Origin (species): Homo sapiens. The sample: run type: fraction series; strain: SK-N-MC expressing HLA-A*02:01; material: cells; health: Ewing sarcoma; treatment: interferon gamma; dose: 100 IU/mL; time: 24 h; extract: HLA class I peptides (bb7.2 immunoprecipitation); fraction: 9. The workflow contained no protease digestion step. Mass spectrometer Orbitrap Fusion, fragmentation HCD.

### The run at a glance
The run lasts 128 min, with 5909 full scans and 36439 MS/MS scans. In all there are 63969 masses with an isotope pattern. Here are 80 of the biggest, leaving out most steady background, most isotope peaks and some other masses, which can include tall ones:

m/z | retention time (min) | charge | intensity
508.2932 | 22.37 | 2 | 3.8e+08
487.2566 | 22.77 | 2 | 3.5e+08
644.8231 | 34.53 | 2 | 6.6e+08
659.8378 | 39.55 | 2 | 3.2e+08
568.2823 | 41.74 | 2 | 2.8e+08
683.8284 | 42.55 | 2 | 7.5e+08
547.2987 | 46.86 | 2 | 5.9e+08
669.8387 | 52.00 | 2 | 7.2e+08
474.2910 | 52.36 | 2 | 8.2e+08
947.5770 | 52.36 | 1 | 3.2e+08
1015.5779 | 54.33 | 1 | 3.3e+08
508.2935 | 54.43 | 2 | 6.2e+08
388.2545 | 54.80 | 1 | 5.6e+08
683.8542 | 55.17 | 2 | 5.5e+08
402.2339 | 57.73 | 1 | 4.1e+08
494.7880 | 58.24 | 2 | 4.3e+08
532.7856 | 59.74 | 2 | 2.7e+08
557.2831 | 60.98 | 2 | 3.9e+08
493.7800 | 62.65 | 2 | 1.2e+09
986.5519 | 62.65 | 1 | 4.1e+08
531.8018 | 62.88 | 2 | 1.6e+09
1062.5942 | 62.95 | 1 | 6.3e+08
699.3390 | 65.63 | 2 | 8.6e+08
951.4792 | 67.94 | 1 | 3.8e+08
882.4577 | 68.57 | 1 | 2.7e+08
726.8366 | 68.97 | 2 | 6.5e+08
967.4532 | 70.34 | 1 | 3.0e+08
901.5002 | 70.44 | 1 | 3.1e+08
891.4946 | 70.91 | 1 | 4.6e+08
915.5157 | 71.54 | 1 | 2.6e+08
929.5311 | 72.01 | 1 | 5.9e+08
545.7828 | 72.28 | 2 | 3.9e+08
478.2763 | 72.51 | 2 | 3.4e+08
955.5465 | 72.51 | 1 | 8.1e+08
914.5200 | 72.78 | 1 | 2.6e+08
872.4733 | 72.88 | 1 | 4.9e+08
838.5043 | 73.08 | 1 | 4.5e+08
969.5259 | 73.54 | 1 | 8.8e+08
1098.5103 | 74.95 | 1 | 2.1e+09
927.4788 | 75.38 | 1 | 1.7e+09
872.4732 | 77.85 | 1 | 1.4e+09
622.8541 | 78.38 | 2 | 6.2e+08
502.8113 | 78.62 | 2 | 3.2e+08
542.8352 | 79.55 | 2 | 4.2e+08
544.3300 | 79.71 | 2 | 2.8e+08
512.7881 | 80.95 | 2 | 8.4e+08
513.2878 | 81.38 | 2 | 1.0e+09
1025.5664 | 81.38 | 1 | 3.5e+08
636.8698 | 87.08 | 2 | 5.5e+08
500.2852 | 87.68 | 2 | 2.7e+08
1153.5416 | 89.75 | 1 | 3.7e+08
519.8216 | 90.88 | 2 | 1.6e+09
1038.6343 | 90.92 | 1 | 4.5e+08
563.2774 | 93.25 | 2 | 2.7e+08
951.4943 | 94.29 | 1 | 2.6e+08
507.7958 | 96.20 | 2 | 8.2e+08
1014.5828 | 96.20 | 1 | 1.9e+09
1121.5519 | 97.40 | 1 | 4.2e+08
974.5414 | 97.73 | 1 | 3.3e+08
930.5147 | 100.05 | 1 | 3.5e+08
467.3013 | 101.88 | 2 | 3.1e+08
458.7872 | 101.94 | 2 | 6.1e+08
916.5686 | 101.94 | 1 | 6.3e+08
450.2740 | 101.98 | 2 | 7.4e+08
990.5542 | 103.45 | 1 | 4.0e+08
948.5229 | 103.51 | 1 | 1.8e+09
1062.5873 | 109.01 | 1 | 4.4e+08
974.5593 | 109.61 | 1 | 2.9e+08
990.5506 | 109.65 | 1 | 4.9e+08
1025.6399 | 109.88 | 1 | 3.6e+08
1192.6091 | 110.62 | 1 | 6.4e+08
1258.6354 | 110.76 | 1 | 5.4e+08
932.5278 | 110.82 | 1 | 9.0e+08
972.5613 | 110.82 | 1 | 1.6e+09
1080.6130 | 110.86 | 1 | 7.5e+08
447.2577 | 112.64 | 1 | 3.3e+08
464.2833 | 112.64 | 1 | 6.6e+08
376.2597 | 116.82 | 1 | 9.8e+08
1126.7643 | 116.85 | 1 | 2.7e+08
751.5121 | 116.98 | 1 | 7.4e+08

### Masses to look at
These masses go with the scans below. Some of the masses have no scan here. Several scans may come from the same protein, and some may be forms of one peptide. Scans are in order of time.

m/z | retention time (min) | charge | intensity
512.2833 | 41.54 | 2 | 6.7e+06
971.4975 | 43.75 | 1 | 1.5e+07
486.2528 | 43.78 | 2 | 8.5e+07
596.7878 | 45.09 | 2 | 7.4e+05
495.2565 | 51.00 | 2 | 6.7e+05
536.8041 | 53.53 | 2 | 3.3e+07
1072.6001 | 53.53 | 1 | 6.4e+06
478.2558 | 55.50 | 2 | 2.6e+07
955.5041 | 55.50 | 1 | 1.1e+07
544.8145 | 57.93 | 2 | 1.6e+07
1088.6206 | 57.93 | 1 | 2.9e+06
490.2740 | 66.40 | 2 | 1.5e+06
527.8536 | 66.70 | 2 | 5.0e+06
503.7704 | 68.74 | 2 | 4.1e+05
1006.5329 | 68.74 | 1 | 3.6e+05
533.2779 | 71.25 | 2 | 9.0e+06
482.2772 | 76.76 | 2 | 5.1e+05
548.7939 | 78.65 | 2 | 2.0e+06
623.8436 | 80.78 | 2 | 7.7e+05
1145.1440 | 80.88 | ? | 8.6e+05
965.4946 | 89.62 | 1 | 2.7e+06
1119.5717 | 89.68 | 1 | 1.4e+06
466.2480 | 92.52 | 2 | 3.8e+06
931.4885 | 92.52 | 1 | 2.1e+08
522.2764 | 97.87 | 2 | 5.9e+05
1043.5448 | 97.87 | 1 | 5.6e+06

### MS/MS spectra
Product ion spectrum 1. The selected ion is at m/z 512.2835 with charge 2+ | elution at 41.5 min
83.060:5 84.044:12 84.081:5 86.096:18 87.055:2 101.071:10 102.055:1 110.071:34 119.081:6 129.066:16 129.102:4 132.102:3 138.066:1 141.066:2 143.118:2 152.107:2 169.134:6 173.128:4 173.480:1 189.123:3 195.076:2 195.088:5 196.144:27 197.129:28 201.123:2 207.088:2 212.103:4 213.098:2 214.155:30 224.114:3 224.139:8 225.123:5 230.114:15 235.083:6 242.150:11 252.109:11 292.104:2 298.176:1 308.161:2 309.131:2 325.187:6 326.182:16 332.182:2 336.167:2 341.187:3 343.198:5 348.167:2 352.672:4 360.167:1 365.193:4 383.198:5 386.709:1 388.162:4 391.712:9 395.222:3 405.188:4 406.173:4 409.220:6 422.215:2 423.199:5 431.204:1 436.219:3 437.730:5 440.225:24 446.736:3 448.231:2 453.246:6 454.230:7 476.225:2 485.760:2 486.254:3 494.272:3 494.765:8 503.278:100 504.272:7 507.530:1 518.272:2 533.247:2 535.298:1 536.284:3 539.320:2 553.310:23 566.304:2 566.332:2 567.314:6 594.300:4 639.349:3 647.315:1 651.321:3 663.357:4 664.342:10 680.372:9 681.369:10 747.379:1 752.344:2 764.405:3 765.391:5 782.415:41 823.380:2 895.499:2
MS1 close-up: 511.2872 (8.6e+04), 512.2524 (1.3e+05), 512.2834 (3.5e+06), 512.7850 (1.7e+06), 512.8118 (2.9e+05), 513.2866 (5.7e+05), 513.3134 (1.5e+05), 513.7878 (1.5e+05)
Peptide matches:
1) QITQINHGL (0.99)
Marked peaks: 132.102 (y1 +L), 189.123 (y2 +G), 326.182 (y3 +H), 440.225 (y4 +N), 553.310 (y5 +I), 681.369 (y6 +Q), 341.187 (y6 2+), 782.415 (y7 +T), 391.712 (y7 2+), 895.499 (y8 +I), 242.150 (b2 +QI), 343.198 (b3 +T), 446.736 (b8 2+), 422.215 (y4-H2O), 423.199 (y4-NH3), 212.103 (y4-NH3 2+), 536.284 (y5-NH3), 664.342 (y6-NH3), 764.405 (y7-H2O), 765.391 (y7-NH3), 383.198 (y7-NH3 2+), 224.139 (b2-H2O), 225.123 (b2-NH3), 325.187 (b3-H2O), 453.246 (b4-H2O), 454.230 (b4-NH3), 566.332 (b5-H2O), 567.314 (b5-NH3), 680.372 (b6-H2O), 409.220 (b7-H2O 2+), 437.730 (b8-H2O 2+), 101.071 (a1), 214.155 (a2), 503.278 (precursor-H2O 2+), 195.088 (int HG), 224.114 (int NH-CO), 230.114 (int TQ), 252.109 (int NH), 309.131 (int NHG), 365.193 (int INH), 84.044 (immonium Q-NH3), 86.096 (immonium L/I), 87.055 (immonium N), 110.071 (immonium H)

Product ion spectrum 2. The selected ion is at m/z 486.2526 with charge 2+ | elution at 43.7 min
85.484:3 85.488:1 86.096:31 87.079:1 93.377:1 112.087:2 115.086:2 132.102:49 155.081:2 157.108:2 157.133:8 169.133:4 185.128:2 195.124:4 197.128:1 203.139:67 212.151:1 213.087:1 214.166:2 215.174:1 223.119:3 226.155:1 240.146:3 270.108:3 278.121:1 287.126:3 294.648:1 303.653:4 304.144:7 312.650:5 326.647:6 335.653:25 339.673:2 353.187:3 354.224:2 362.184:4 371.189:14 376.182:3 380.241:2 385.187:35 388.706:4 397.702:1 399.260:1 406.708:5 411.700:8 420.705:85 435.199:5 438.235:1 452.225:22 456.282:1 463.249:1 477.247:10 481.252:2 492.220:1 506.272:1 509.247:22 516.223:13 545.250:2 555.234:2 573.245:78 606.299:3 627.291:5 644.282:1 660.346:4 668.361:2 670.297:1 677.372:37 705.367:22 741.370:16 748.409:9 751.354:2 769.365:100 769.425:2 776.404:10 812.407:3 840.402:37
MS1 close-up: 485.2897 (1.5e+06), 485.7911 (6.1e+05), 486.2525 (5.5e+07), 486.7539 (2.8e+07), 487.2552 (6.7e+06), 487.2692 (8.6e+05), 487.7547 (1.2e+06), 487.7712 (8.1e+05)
Peptide matches:
1) RM(ox)PDGPVAL (0.99)
Marked peaks: 132.102 (y1 +L), 203.139 (y2 +A), 399.260 (y4 +PV), 456.282 (y5 +G), 668.361 (y7 +PD), 304.144 (b2 +RM(ox)), 516.223 (b4 +PD), 573.245 (b5 +G), 287.126 (b5 2+), 670.297 (b6 +P), 335.653 (b6 2+), 769.365 (b7 +V), 385.187 (b7 2+), 840.402 (b8 +A), 420.705 (b8 2+), 185.128 (y2-H2O), 240.146 (b2-CH4SO), 452.225 (b4-CH4SO), 509.247 (b5-CH4SO), 555.234 (b5-H2O), 278.121 (b5-H2O 2+), 606.299 (b6-CH4SO), 326.647 (b6-H2O 2+), 705.367 (b7-CH4SO), 751.354 (b7-H2O), 376.182 (b7-H2O 2+), 776.404 (b8-CH4SO), 411.700 (b8-H2O 2+), 545.250 (a5), 741.370 (a7), 812.407 (a8), 477.247 (precursor-H2O 2+), 155.081 (int GP), 169.133 (int PV-CO), 197.128 (int PV), 213.087 (int PD), 270.108 (int PDG), 86.096 (immonium L/I), 112.087 (immonium R-NH3)

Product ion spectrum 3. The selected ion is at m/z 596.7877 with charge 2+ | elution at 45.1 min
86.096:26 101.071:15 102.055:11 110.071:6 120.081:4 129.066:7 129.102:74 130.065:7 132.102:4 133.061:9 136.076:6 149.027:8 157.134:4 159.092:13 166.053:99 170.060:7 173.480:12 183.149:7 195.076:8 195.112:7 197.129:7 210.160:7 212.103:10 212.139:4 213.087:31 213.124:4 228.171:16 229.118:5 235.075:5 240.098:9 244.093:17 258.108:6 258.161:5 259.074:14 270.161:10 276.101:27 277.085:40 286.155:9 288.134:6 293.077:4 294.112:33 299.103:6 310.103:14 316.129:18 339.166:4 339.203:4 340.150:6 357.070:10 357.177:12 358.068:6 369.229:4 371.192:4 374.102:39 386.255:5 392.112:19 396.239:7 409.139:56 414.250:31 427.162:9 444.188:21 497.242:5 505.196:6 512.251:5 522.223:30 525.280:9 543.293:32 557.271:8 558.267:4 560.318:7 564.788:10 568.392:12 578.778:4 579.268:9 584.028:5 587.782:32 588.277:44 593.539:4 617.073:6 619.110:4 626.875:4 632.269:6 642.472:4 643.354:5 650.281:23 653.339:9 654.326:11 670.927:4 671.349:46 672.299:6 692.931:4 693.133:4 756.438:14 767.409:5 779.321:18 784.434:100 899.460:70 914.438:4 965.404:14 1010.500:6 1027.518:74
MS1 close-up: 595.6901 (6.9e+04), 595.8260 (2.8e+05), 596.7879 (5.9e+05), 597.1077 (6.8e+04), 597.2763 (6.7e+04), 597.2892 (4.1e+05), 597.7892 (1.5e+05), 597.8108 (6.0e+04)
Peptide matches:
1) KVWEQIDQM(ox) (0.99)
Marked peaks: 166.053 (y1 +M(ox)), 294.112 (y2 +Q), 409.139 (y3 +D), 522.223 (y4 +I), 650.281 (y5 +Q), 779.321 (y6 +E), 965.404 (y7 +W), 228.171 (b2 +KV), 414.250 (b3 +W), 543.293 (b4 +E), 671.349 (b5 +Q), 784.434 (b6 +I), 899.460 (b7 +D), 1027.518 (b8 +Q), 276.101 (y2-H2O), 277.085 (y2-NH3), 392.112 (y3-NH3), 505.196 (y4-NH3), 632.269 (y5-H2O), 210.160 (b2-H2O), 396.239 (b3-H2O), 525.280 (b4-H2O), 653.339 (b5-H2O), 654.326 (b5-NH3), 767.409 (b6-NH3), 1010.500 (b8-NH3), 386.255 (a3), 643.354 (a5), 756.438 (a6), 564.788 (precursor-CH4SO 2+), 587.782 (precursor-H2O 2+), 588.277 (precursor-NH3 2+), 229.118 (int ID), 240.098 (int EQ-H2O), 244.093 (int DQ), 258.108 (int EQ), 258.161 (int VW-CO), 286.155 (int VW), 288.134 (int WE-CO), 316.129 (int WE), 357.177 (int QID), 371.192 (int EQI), 444.188 (int WEQ), 557.271 (int WEQI), 86.096 (immonium L/I), 101.071 (immonium Q), 102.055 (immonium E), 159.092 (immonium W)

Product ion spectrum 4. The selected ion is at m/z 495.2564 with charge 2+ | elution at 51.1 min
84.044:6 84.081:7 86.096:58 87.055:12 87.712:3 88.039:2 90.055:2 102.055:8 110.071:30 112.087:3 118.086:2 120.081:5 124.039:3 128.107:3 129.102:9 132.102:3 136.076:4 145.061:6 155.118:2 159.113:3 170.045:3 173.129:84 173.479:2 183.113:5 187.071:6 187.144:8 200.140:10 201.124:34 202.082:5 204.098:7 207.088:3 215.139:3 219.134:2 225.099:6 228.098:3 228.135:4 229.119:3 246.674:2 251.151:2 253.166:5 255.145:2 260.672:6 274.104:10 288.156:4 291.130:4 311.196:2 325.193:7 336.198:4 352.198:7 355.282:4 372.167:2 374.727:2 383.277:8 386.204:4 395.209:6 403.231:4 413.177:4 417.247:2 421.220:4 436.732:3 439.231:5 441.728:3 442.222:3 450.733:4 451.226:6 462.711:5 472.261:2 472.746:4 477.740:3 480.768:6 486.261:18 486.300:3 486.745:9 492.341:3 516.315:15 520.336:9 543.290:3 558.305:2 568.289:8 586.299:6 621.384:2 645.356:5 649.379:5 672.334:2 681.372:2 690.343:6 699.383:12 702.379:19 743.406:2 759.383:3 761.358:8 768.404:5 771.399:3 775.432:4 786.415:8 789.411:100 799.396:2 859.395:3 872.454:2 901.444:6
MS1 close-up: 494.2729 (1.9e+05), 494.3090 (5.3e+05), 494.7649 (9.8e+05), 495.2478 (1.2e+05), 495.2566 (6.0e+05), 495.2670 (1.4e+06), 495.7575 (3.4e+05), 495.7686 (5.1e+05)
Peptide matches:
1) TLHSFISNA (0.99)
Marked peaks: 90.055 (y1 +A), 204.098 (y2 +N), 291.130 (y3 +S), 215.139 (b2 +TL), 352.198 (b3 +H), 439.231 (b4 +S), 586.299 (b5 +F), 699.383 (b6 +I), 786.415 (b7 +S), 450.733 (b8 2+ +N), 187.071 (y2-NH3), 274.104 (y3-NH3), 386.204 (y4-H2O), 421.220 (b4-H2O), 568.289 (b5-H2O), 681.372 (b6-H2O), 768.404 (b7-H2O), 441.728 (b8-H2O 2+), 442.222 (b8-NH3 2+), 187.144 (a2), 558.305 (a5), 486.745 (precursor-NH3 2+), 372.167 (int HSF), 86.096 (immonium L/I), 87.055 (immonium N), 110.071 (immonium H), 120.081 (immonium F)
Probably co-isolated: SLSGELREV (2+), giving 118.086 (y1), 201.124 (b2), 288.156 (b3), 403.231 (y3), 516.315 (y4), 645.356 (y5), 702.379 (y6), 743.406 (b7), 789.411 (y7), 872.454 (b8)

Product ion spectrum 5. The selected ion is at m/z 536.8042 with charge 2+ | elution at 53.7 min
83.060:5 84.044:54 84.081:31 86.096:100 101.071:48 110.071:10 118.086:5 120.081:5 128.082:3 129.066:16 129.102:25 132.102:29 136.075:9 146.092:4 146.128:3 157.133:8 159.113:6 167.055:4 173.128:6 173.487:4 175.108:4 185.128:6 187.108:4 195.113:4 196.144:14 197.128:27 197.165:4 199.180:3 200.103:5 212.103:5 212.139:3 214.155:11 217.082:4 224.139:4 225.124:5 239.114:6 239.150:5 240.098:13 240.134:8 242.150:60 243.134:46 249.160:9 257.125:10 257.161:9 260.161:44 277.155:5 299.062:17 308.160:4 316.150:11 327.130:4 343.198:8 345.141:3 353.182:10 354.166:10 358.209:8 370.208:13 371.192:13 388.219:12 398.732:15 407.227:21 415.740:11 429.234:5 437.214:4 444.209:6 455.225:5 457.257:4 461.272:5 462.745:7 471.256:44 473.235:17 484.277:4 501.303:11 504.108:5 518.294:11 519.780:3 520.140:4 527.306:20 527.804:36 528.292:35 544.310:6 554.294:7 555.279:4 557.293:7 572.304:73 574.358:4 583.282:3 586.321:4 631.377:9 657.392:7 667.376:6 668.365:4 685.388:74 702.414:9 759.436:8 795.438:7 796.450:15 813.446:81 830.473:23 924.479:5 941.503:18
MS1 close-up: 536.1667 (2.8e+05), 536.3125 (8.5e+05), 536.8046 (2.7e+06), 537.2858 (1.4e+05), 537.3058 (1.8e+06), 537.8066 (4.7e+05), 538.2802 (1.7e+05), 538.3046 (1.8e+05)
Peptide matches:
1) KQTDVLQQL (0.99)
Marked peaks: 132.102 (y1 +L), 260.161 (y2 +Q), 388.219 (y3 +Q), 501.303 (y4 +L), 257.161 (b2 +KQ), 358.209 (b3 +T), 473.235 (b4 +D), 572.304 (b5 +V), 685.388 (b6 +L), 343.198 (b6 2+), 813.446 (b7 +Q), 407.227 (b7 2+), 941.503 (b8 +Q), 471.256 (b8 2+), 242.150 (y2-H2O), 243.134 (y2-NH3), 370.208 (y3-H2O), 371.192 (y3-NH3), 484.277 (y4-NH3), 239.150 (b2-H2O), 240.134 (b2-NH3), 455.225 (b4-H2O), 554.294 (b5-H2O), 555.279 (b5-NH3), 667.376 (b6-H2O), 668.365 (b6-NH3), 795.438 (b7-H2O), 924.479 (b8-NH3), 462.745 (b8-NH3 2+), 544.310 (a5), 657.392 (a6), 528.292 (precursor-NH3 2+), 217.082 (int TD), 257.125 (int QQ), 316.150 (int TDV), 327.130 (int QTD-H2O), 345.141 (int QTD), 429.234 (int TDVL), 444.209 (int QTDV), 84.044 (immonium Q-NH3), 84.081 (immonium K-NH3), 86.096 (immonium L/I), 101.071 (immonium Q)

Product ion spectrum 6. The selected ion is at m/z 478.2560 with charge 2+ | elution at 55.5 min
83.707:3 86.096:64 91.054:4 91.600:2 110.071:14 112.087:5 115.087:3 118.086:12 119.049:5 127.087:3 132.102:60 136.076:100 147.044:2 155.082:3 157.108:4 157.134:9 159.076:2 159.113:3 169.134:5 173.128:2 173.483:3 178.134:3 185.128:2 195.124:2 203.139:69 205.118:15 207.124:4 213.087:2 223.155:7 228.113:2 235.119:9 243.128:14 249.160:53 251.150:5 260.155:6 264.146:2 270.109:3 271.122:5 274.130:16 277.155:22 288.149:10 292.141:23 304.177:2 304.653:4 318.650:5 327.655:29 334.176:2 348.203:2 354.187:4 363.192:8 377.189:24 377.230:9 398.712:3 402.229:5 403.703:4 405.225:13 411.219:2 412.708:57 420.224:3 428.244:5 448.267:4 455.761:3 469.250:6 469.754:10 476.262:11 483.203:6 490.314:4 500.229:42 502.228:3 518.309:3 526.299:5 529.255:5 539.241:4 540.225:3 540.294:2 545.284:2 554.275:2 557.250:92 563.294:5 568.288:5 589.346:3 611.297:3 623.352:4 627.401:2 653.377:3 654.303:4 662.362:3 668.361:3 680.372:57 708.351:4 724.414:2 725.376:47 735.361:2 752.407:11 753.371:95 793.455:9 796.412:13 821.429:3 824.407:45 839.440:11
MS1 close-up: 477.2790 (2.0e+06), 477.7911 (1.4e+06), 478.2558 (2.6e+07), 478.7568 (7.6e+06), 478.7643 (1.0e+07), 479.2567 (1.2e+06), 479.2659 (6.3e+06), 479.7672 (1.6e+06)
Compared with scan 2, the neutral mass is about 15.99 Da lighter. Shared peaks include scan 2's y1, y2 and y7. Moved by the same mass, divided by the ion's charge: scan 2's b2 to 288.149, b4 to 500.229, b5 to 557.250, b6 to 654.303, b6 2+ to 327.655.
Peptide matches:
1) RMPDGPVAL (0.99)
Marked peaks: 132.102 (y1 +L), 203.139 (y2 +A), 668.361 (y7), 288.149 (b2 +RM), 500.229 (b4 +PD), 557.250 (b5 +G), 654.303 (b6 +P), 327.655 (b6 2+), 753.371 (b7 +V), 377.189 (b7 2+), 824.407 (b8 +A), 412.708 (b8 2+), 185.128 (y2-H2O), 271.122 (b2-NH3), 483.203 (b4-NH3), 539.241 (b5-H2O), 540.225 (b5-NH3), 318.650 (b6-H2O 2+), 735.361 (b7-H2O), 403.703 (b8-H2O 2+), 260.155 (a2), 529.255 (a5), 725.376 (a7), 796.412 (a8), 469.250 (precursor-H2O 2+), 127.087 (int GP-CO), 155.082 (int GP), 213.087 (int PD), 270.109 (int PDG), 86.096 (immonium L/I), 112.087 (immonium R-NH3)
Probably co-isolated: YLGPHIASV (2+), giving 118.086 (y1), 205.118 (y2), 277.155 (b2), 334.176 (b3), 526.299 (y5), 568.288 (b5), 623.352 (y6), 680.372 (y7), 752.407 (b7), 793.455 (y8), 839.440 (b8)

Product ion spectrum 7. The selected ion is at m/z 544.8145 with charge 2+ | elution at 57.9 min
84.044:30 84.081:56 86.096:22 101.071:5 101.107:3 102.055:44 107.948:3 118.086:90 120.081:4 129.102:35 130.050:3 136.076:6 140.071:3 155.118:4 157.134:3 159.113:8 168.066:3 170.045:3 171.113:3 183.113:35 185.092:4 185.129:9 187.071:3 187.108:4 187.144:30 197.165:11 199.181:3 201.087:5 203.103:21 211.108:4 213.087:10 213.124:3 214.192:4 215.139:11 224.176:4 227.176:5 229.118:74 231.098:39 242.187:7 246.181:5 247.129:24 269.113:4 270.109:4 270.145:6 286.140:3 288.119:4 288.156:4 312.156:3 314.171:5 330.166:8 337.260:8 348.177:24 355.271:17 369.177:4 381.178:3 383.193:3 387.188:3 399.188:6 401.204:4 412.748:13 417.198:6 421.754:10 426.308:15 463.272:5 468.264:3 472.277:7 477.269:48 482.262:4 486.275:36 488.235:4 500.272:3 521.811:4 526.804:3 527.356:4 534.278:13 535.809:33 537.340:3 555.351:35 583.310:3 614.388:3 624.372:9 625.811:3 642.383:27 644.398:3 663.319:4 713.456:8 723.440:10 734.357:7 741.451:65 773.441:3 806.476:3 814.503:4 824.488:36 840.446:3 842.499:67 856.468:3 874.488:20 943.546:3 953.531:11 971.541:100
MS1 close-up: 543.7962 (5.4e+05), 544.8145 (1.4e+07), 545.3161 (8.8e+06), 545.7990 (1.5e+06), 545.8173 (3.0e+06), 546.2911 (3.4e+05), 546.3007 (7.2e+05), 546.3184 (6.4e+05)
Peptide matches:
1) KLLAESVTEV (0.99)
Marked peaks: 118.086 (y1 +V), 247.129 (y2 +E), 348.177 (y3 +T), 534.278 (y5 +SV), 663.319 (y6 +E), 734.357 (y7 +A), 242.187 (b2 +KL), 355.271 (b3 +L), 426.308 (b4 +A), 555.351 (b5 +E), 642.383 (b6 +S), 741.451 (b7 +V), 842.499 (b8 +T), 421.754 (b8 2+), 971.541 (b9 +E), 486.275 (b9 2+), 229.118 (y2-H2O), 330.166 (y3-H2O), 224.176 (b2-H2O), 337.260 (b3-H2O), 537.340 (b5-H2O), 624.372 (b6-H2O), 723.440 (b7-H2O), 824.488 (b8-H2O), 412.748 (b8-H2O 2+), 953.531 (b9-H2O), 477.269 (b9-H2O 2+), 101.107 (a1), 214.192 (a2), 527.356 (a5), 614.388 (a6), 713.456 (a7), 814.503 (a8), 943.546 (a9), 535.809 (precursor-H2O 2+), 157.134 (int LA-CO), 159.113 (int SV-CO), 185.129 (int LA), 187.108 (int SV), 199.181 (int LL-CO), 201.087 (int AE), 203.103 (int TE-CO), 213.087 (int TE-H2O), 227.176 (int LL), 231.098 (int TE), 270.109 (int AES-H2O), 270.145 (int SVT-H2O), 288.119 (int AES), 288.156 (int SVT), 314.171 (int LAE), 387.188 (int AESV), 401.204 (int LAES), 417.198 (int ESVT), 84.044 (immonium E-H2O), 84.081 (immonium K-NH3), 86.096 (immonium L/I), 102.055 (immonium E)

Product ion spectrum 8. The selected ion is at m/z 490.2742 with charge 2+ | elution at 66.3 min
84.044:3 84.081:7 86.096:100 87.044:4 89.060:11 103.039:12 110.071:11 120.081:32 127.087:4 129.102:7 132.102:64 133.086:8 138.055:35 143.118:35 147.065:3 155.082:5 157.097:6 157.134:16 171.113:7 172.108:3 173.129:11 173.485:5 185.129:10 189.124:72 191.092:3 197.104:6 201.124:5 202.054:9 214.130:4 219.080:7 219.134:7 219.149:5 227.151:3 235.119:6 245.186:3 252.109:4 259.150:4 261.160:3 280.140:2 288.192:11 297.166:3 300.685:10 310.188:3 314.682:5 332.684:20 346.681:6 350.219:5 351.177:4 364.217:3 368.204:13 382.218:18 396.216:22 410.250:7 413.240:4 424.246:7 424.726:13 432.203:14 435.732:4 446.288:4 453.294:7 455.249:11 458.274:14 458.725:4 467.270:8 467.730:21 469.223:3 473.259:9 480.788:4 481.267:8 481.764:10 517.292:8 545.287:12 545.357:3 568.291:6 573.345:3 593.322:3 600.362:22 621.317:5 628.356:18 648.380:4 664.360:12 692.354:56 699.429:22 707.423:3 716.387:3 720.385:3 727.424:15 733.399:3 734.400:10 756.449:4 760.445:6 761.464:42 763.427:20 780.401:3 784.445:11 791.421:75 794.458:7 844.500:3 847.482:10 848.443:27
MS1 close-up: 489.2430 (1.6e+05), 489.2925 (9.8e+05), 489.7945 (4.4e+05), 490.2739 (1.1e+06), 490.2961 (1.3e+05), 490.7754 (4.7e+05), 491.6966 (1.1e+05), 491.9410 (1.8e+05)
Peptide matches:
1) AM(ox)GRIFVGL (0.50)
2) SMGRIFVGL (0.45)
Marked peaks under the best match: 132.102 (y1 +L), 189.124 (y2 +G), 288.192 (y3 +V), 761.464 (y7), 219.080 (b2 +AM(ox)), 432.203 (b4 +GR), 545.287 (b5 +I), 692.354 (b6 +F), 346.681 (b6 2+), 791.421 (b7 +V), 396.216 (b7 2+), 848.443 (b8 +G), 424.726 (b8 2+), 171.113 (y2-H2O), 844.500 (y8-CH4SO), 155.082 (b2-CH4SO), 368.204 (b4-CH4SO), 628.356 (b6-CH4SO), 727.424 (b7-CH4SO), 784.445 (b8-CH4SO), 517.292 (a5), 664.360 (a6), 763.427 (a7), 458.274 (precursor-CH4SO 2+), 481.267 (precursor-H2O 2+), 481.764 (precursor-NH3 2+), 129.102 (int VG-CO), 157.097 (int VG), 214.130 (int GR), 261.160 (int IF), 86.096 (immonium L/I), 120.081 (immonium F)

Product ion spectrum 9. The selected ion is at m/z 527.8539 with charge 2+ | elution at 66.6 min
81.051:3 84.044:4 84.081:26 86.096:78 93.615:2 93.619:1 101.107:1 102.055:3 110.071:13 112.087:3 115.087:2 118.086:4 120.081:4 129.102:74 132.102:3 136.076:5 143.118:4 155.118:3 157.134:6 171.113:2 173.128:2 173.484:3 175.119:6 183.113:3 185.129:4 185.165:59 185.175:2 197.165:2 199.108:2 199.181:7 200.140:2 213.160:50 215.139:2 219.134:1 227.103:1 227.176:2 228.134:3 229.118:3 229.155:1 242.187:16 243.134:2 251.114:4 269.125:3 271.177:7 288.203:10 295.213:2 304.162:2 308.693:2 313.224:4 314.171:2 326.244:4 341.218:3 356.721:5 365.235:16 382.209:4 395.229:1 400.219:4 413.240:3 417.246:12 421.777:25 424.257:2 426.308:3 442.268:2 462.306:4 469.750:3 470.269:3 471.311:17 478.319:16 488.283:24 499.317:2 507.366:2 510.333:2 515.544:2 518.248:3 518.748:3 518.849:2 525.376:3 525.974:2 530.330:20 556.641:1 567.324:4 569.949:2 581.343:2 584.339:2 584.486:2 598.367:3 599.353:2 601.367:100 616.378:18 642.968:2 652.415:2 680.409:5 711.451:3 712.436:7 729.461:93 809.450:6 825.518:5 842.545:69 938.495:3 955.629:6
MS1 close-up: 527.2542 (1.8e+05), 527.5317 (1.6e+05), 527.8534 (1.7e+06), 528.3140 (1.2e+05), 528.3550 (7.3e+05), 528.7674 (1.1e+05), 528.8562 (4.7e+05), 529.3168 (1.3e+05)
Peptide matches:
1) VLLKALERL (0.99)
Marked peaks: 132.102 (y1 +L), 288.203 (y2 +R), 417.246 (y3 +E), 530.330 (y4 +L), 601.367 (y5 +A), 729.461 (y6 +K), 365.235 (y6 2+), 842.545 (y7 +L), 421.777 (y7 2+), 955.629 (y8 +L), 478.319 (y8 2+), 213.160 (b2 +VL), 326.244 (b3 +L), 525.376 (b5 +KA), 462.306 (b8 2+ +LER), 271.177 (y2-NH3), 400.219 (y3-NH3), 584.339 (y5-NH3), 711.451 (y6-H2O), 712.436 (y6-NH3), 356.721 (y6-NH3 2+), 825.518 (y7-NH3), 507.366 (b5-H2O), 185.165 (a2), 518.849 (precursor-H2O 2+), 157.134 (int AL-CO), 185.129 (int AL), 199.181 (int LL-CO), 200.140 (int KA), 215.139 (int LE-CO), 227.176 (int LL), 242.187 (int LK), 243.134 (int LE), 313.224 (int LKA), 314.171 (int ALE), 426.308 (int LLKA), 442.268 (int KALE), 470.269 (int ALER), 84.044 (immonium E-H2O), 84.081 (immonium K-NH3), 86.096 (immonium L/I), 101.107 (immonium K), 102.055 (immonium E), 112.087 (immonium R-NH3)

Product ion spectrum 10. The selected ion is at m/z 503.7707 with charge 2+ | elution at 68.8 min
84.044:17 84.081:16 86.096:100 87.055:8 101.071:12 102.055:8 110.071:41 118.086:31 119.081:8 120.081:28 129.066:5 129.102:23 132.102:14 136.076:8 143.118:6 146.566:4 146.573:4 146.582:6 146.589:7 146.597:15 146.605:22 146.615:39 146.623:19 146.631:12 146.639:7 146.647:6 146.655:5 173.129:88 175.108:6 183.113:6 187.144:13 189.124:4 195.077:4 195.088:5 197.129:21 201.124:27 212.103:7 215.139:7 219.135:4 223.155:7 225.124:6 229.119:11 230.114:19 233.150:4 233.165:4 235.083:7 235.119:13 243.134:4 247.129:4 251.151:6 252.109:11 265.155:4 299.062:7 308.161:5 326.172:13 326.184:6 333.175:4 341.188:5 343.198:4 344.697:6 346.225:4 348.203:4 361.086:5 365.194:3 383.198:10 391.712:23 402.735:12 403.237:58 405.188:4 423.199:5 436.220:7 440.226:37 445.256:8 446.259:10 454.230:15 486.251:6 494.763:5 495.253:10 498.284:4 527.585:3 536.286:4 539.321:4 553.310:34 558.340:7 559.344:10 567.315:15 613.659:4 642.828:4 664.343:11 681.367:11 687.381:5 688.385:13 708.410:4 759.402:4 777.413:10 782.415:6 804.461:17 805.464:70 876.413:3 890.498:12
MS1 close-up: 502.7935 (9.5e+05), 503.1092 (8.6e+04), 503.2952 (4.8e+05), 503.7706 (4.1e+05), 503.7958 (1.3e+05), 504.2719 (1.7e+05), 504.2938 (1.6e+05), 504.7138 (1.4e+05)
Relative to scan 1, this peptide measures about 17.03 Da lighter. Shared peaks include scan 1's y1, y2, y3, y4, y5, y6 2+, y7 and y7 2+. Moved by the same mass: scan 1's b2 to 225.124, b3 to 326.172.
Peptide matches:
1) (pyro)-QITQINHGL (0.99)
Marked peaks: 132.102 (y1 +L), 189.124 (y2 +G), 326.184 (y3 +H), 440.226 (y4 +N), 553.310 (y5 +I), 341.188 (y6 2+ +Q), 782.415 (y7 +T), 391.712 (y7 2+), 225.124 (b2 +(pyro)-QI), 326.172 (b3 +T), 454.230 (b4 +Q), 567.315 (b5 +I), 423.199 (y4-NH3), 212.103 (y4-NH3 2+), 536.286 (y5-NH3), 383.198 (y7-NH3 2+), 308.161 (b3-H2O), 436.220 (b4-H2O), 84.044 (a1), 197.129 (a2), 539.321 (a5), 494.763 (precursor-H2O 2+), 495.253 (precursor-NH3 2+), 343.198 (int ITQ), 365.194 (int INH), 86.096 (immonium L/I), 87.055 (immonium N), 101.071 (immonium Q), 110.071 (immonium H)

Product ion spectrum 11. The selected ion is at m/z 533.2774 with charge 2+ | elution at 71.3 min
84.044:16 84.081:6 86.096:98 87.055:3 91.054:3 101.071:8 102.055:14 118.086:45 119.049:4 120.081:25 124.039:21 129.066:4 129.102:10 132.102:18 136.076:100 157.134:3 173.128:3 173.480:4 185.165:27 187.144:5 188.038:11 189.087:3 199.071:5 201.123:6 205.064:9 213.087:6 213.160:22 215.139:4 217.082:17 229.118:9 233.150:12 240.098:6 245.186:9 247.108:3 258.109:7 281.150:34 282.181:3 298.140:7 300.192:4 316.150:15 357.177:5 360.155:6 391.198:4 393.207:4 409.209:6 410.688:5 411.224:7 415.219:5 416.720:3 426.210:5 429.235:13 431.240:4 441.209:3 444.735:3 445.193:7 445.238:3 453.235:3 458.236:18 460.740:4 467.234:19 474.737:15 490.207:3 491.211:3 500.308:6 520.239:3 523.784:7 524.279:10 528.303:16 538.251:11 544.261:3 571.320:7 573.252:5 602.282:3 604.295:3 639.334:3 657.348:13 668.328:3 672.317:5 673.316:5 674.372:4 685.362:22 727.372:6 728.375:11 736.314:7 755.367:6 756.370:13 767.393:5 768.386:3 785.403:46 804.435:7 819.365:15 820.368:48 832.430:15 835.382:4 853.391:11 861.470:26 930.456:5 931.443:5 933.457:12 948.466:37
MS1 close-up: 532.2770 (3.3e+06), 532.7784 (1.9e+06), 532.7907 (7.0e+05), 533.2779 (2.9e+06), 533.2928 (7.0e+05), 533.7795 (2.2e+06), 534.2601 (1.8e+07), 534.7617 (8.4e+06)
Peptide matches:
1) IVSEVEQYV (0.99)
Marked peaks: 118.086 (y1 +V), 281.150 (y2 +Y), 409.209 (y3 +Q), 538.251 (y4 +E), 853.391 (y7 +SEV), 213.160 (b2 +IV), 300.192 (b3 +S), 429.235 (b4 +E), 528.303 (b5 +V), 657.348 (b6 +E), 785.403 (b7 +Q), 948.466 (b8 +Y), 391.198 (y3-H2O), 520.239 (y4-H2O), 835.382 (y7-H2O), 282.181 (b3-H2O), 411.224 (b4-H2O), 639.334 (b6-H2O), 767.393 (b7-H2O), 930.456 (b8-H2O), 931.443 (b8-NH3), 185.165 (a2), 500.308 (a5), 189.087 (int SE-CO), 199.071 (int SE-H2O), 201.123 (int EV-CO), 217.082 (int SE), 229.118 (int EV), 240.098 (int EQ-H2O), 258.109 (int EQ), 298.140 (int VSE-H2O), 316.150 (int VSE), 357.177 (int VEQ), 415.219 (int VSEV), 445.193 (int SEVE), 84.044 (immonium E-H2O), 86.096 (immonium L/I), 101.071 (immonium Q), 102.055 (immonium E), 136.076 (immonium Y)

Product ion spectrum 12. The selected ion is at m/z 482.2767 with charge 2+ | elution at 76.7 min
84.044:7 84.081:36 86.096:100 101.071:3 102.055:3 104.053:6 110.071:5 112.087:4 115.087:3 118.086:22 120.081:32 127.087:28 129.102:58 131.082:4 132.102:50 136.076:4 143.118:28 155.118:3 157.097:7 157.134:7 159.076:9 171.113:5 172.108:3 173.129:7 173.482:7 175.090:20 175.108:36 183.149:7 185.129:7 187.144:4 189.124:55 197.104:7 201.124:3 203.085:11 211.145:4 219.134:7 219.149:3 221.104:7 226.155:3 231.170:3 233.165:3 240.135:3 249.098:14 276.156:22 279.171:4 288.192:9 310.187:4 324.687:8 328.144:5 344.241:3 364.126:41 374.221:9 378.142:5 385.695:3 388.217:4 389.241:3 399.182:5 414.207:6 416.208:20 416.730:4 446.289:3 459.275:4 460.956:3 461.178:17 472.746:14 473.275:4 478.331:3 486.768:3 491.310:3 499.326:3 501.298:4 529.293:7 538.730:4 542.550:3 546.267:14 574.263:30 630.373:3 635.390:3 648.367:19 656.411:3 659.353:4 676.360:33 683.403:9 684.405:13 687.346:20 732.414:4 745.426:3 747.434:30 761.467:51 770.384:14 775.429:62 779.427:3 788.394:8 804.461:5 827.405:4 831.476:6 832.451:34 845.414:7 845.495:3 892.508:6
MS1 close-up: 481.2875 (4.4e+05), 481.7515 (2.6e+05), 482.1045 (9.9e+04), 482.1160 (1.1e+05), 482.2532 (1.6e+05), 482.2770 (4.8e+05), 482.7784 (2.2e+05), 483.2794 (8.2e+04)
Peptide matches:
1) AMGRIFVGL (0.99)
Marked peaks: 132.102 (y1 +L), 189.124 (y2 +G), 288.192 (y3 +V), 761.467 (y7), 892.508 (y8 +M), 203.085 (b2 +AM), 416.208 (b4 +GR), 529.293 (b5 +I), 676.360 (b6 +F), 775.429 (b7 +V), 388.217 (b7 2+), 832.451 (b8 +G), 416.730 (b8 2+), 171.113 (y2-H2O), 399.182 (b4-NH3), 175.090 (a2), 501.298 (a5), 648.367 (a6), 747.434 (a7), 804.461 (a8), 473.275 (precursor-H2O 2+), 129.102 (int VG-CO), 157.097 (int VG), 86.096 (immonium L/I), 104.053 (immonium M), 112.087 (immonium R-NH3), 120.081 (immonium F)

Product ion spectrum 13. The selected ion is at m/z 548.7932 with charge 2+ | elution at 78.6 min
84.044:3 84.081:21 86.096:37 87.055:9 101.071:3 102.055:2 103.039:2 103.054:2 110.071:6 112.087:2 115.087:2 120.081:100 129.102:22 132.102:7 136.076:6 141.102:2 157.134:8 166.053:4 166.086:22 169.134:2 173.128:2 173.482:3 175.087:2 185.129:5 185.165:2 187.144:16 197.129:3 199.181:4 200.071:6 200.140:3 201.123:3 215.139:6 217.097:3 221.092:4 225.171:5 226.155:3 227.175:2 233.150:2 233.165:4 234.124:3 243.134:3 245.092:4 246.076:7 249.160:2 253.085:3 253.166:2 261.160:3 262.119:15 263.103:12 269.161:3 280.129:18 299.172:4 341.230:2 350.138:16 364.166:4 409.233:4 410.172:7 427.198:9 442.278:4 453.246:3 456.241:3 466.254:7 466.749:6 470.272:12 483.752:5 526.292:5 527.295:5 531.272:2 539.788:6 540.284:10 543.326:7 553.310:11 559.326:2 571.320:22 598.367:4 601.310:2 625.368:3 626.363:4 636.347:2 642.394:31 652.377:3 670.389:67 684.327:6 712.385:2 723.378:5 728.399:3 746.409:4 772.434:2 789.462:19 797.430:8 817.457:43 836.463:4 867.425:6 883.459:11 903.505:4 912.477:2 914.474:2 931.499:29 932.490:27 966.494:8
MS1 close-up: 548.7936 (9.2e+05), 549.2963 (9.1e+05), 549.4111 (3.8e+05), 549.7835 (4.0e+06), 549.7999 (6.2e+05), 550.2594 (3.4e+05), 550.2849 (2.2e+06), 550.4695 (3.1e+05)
Peptide matches:
1) RLAETVFNF (0.99)
Marked peaks: 166.086 (y1 +F), 280.129 (y2 +N), 427.198 (y3 +F), 341.230 (b3 +RLA), 470.272 (b4 +E), 571.320 (b5 +T), 670.389 (b6 +V), 817.457 (b7 +F), 409.233 (b7 2+), 931.499 (b8 +N), 466.254 (b8 2+), 262.119 (y2-H2O), 263.103 (y2-NH3), 410.172 (y3-NH3), 253.166 (b2-NH3), 453.246 (b4-NH3), 553.310 (b5-H2O), 652.377 (b6-H2O), 914.474 (b8-NH3), 442.278 (a4), 543.326 (a5), 642.394 (a6), 789.462 (a7), 903.505 (a8), 539.788 (precursor-H2O 2+), 540.284 (precursor-NH3 2+), 157.134 (int LA-CO), 173.128 (int TV-CO), 185.129 (int LA), 201.123 (int TV), 84.044 (immonium E-H2O), 86.096 (immonium L/I), 87.055 (immonium N), 102.055 (immonium E), 112.087 (immonium R-NH3), 120.081 (immonium F)

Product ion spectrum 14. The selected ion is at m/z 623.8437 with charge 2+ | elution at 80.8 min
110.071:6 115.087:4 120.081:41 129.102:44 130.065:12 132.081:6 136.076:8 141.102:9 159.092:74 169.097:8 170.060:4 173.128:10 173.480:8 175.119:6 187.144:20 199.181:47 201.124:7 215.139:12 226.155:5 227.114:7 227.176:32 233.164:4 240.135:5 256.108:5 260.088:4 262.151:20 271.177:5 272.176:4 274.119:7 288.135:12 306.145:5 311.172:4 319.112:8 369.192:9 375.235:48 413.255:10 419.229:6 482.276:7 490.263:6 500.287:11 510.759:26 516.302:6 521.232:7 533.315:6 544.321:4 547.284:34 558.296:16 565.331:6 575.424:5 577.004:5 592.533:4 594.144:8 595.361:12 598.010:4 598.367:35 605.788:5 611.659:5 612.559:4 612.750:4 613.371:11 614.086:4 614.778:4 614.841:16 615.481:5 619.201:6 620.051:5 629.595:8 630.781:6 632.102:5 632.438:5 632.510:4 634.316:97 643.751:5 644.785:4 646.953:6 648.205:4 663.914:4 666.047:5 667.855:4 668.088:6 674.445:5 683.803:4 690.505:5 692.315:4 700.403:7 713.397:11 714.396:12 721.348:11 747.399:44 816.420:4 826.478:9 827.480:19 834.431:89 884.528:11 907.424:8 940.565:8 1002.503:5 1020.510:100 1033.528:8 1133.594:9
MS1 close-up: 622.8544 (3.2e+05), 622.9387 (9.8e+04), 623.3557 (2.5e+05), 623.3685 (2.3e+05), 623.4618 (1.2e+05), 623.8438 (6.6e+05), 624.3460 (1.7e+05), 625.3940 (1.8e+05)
Peptide matches:
1) ILWSLSGDSRL (0.99)
Marked peaks: 375.235 (y3 +SRL), 490.263 (y4 +D), 547.284 (y5 +G), 634.316 (y6 +S), 747.399 (y7 +L), 834.431 (y8 +S), 1020.510 (y9 +W), 510.759 (y9 2+), 1133.594 (y10 +L), 227.176 (b2 +IL), 413.255 (b3 +W), 500.287 (b4 +S), 613.371 (b5 +L), 700.403 (b6 +S), 558.296 (b10 2+), 271.177 (y2-NH3), 816.420 (y8-H2O), 1002.503 (y9-H2O), 482.276 (b4-H2O), 595.361 (b5-H2O), 199.181 (a2), 614.841 (precursor-H2O 2+), 173.128 (int SL-CO), 201.124 (int SL), 256.108 (int WS-H2O), 260.088 (int SGD), 274.119 (int WS), 159.092 (immonium W)

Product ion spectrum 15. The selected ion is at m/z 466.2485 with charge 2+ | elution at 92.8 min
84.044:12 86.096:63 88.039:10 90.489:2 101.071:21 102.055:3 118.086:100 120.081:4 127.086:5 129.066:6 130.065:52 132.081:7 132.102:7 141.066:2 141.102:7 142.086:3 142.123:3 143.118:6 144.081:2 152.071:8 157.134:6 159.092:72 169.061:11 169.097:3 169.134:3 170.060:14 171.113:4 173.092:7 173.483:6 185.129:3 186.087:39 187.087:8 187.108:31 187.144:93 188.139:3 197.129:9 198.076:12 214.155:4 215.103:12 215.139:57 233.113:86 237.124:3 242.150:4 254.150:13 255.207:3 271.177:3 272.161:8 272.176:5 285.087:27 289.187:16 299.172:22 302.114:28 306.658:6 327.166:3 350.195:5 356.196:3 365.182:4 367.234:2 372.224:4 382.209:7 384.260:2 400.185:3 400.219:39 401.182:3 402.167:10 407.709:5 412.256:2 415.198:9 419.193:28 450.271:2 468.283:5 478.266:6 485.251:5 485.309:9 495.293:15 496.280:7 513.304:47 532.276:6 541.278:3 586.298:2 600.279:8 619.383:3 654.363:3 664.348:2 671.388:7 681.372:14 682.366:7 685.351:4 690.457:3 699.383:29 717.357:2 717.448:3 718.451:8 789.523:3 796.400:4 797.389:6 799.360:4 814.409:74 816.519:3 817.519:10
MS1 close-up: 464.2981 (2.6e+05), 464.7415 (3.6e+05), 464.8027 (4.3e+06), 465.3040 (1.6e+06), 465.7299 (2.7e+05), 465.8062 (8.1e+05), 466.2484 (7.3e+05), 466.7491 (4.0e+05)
Peptide matches:
1) TLGQIWDV (0.99)
Marked peaks: 118.086 (y1 +V), 233.113 (y2 +D), 419.193 (y3 +W), 532.276 (y4 +I), 717.357 (y6 +GQ), 215.139 (b2 +TL), 272.161 (b3 +G), 400.219 (b4 +Q), 513.304 (b5 +I), 699.383 (b6 +W), 814.409 (b7 +D), 215.103 (y2-H2O), 401.182 (y3-H2O), 197.129 (b2-H2O), 254.150 (b3-H2O), 382.209 (b4-H2O), 495.293 (b5-H2O), 496.280 (b5-NH3), 681.372 (b6-H2O), 796.400 (b7-H2O), 797.389 (b7-NH3), 187.144 (a2), 372.224 (a4), 485.309 (a5), 671.388 (a6), 143.118 (int LG-CO), 171.113 (int LG), 186.087 (int GQ), 214.155 (int QI-CO), 242.150 (int QI), 299.172 (int LGQ), 302.114 (int WD), 412.256 (int LGQI), 415.198 (int IWD), 485.251 (int GQIW), 84.044 (immonium Q-NH3), 86.096 (immonium L/I), 88.039 (immonium D), 101.071 (immonium Q), 159.092 (immonium W)

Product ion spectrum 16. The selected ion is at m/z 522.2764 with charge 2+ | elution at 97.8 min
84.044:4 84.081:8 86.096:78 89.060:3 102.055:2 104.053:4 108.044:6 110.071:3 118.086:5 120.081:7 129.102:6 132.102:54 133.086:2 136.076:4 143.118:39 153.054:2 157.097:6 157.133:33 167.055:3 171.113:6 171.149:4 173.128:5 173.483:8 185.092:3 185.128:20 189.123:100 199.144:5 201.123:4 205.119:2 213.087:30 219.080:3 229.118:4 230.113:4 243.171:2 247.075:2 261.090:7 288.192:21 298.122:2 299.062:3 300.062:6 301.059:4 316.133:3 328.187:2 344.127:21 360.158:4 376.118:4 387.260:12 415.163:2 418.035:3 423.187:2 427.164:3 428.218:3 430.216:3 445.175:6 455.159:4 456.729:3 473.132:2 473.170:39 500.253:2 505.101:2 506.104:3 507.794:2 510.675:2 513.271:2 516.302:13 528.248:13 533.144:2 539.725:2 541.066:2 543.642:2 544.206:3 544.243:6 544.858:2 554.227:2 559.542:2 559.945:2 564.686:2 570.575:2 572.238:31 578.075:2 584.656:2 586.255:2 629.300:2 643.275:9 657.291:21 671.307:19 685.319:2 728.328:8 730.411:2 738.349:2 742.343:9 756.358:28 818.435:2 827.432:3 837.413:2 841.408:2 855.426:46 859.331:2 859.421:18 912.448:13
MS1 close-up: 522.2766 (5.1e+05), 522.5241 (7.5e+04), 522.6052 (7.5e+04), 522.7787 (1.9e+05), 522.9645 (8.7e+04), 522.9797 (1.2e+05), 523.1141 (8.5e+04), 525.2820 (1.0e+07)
Peptide matches:
1) ALPDMEVVGL (0.99)
Marked peaks: 132.102 (y1 +L), 189.123 (y2 +G), 288.192 (y3 +V), 387.260 (y4 +V), 516.302 (y5 +E), 859.421 (y8 +PDM), 185.128 (b2 +AL), 528.248 (b5 +PDM), 657.291 (b6 +E), 756.358 (b7 +V), 855.426 (b8 +V), 912.448 (b9 +G), 171.113 (y2-H2O), 841.408 (y8-H2O), 738.349 (b7-H2O), 837.413 (b8-H2O), 157.133 (a2), 500.253 (a5), 629.300 (a6), 827.432 (a8), 513.271 (precursor-H2O 2+), 129.102 (int VG-CO), 157.097 (int VG), 171.149 (int VV-CO), 185.092 (int PD-CO), 199.144 (int VV), 201.123 (int EV-CO), 213.087 (int PD), 219.080 (int DM-CO), 229.118 (int EV), 247.075 (int DM), 261.090 (int ME), 328.187 (int EVV), 344.127 (int PDM), 360.158 (int MEV), 376.118 (int DME), 473.170 (int PDME), 572.238 (int PDMEV), 671.307 (int PDMEVV), 84.044 (immonium E-H2O), 86.096 (immonium L/I), 102.055 (immonium E), 104.053 (immonium M)

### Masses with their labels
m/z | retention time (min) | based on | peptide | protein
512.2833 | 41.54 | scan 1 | QITQINHGL | DYNC1H1
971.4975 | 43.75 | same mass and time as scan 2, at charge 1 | RM(ox)PDGPVAL | DYNC1H1
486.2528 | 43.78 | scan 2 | RM(ox)PDGPVAL | DYNC1H1
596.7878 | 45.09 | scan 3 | KVWEQIDQM(ox) | DYNC1H1
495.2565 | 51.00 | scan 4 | TLHSFISNA | DYNC1H1
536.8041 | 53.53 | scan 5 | KQTDVLQQL | DYNC1H1
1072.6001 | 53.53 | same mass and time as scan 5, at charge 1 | KQTDVLQQL | DYNC1H1
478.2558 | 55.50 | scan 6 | RMPDGPVAL | DYNC1H1
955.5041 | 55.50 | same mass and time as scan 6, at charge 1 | RMPDGPVAL | DYNC1H1
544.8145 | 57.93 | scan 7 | KLLAESVTEV | DYNC1H1
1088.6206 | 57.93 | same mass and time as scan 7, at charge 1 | KLLAESVTEV | DYNC1H1
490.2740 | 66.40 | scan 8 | AM(ox)GRIFVGL (uncertain) | DYNC1H1, if the peptide is right
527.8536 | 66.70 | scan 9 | VLLKALERL | DYNC1H1
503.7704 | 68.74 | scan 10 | (pyro)-QITQINHGL | DYNC1H1
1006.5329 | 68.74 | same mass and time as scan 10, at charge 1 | (pyro)-QITQINHGL | DYNC1H1
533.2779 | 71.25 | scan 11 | IVSEVEQYV | DYNC1H1
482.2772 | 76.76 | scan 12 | AMGRIFVGL | DYNC1H1
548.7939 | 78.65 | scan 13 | RLAETVFNF | DYNC1H1
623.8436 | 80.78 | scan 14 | ILWSLSGDSRL | DYNC1H1
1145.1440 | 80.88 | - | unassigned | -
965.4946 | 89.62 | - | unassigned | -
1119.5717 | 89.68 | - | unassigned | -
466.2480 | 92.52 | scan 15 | TLGQIWDV | DYNC1H1
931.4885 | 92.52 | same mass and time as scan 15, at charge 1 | TLGQIWDV | DYNC1H1
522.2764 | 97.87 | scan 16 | ALPDMEVVGL | DYNC1H1
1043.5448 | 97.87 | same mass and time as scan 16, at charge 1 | ALPDMEVVGL | DYNC1H1

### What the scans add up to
- Scans 1, 2, 3, 4, 5, 6, 7, 9, 10, 11, 12, 13, 14, 15 and 16: 13 peptides of Cytoplasmic dynein 1 heavy chain 1 (DYNC1H1, Q14204). These scans cover residues 148-156, 835-843, 1025-1033, 1043-1051, 1338-1346, 1430-1437, 1715-1724, 1849-1857, 1940-1948, 2212-2220, 2236-2244, 2498-2508 and 2611-2620 of its 4646 residues. Scan 8 may belong here too.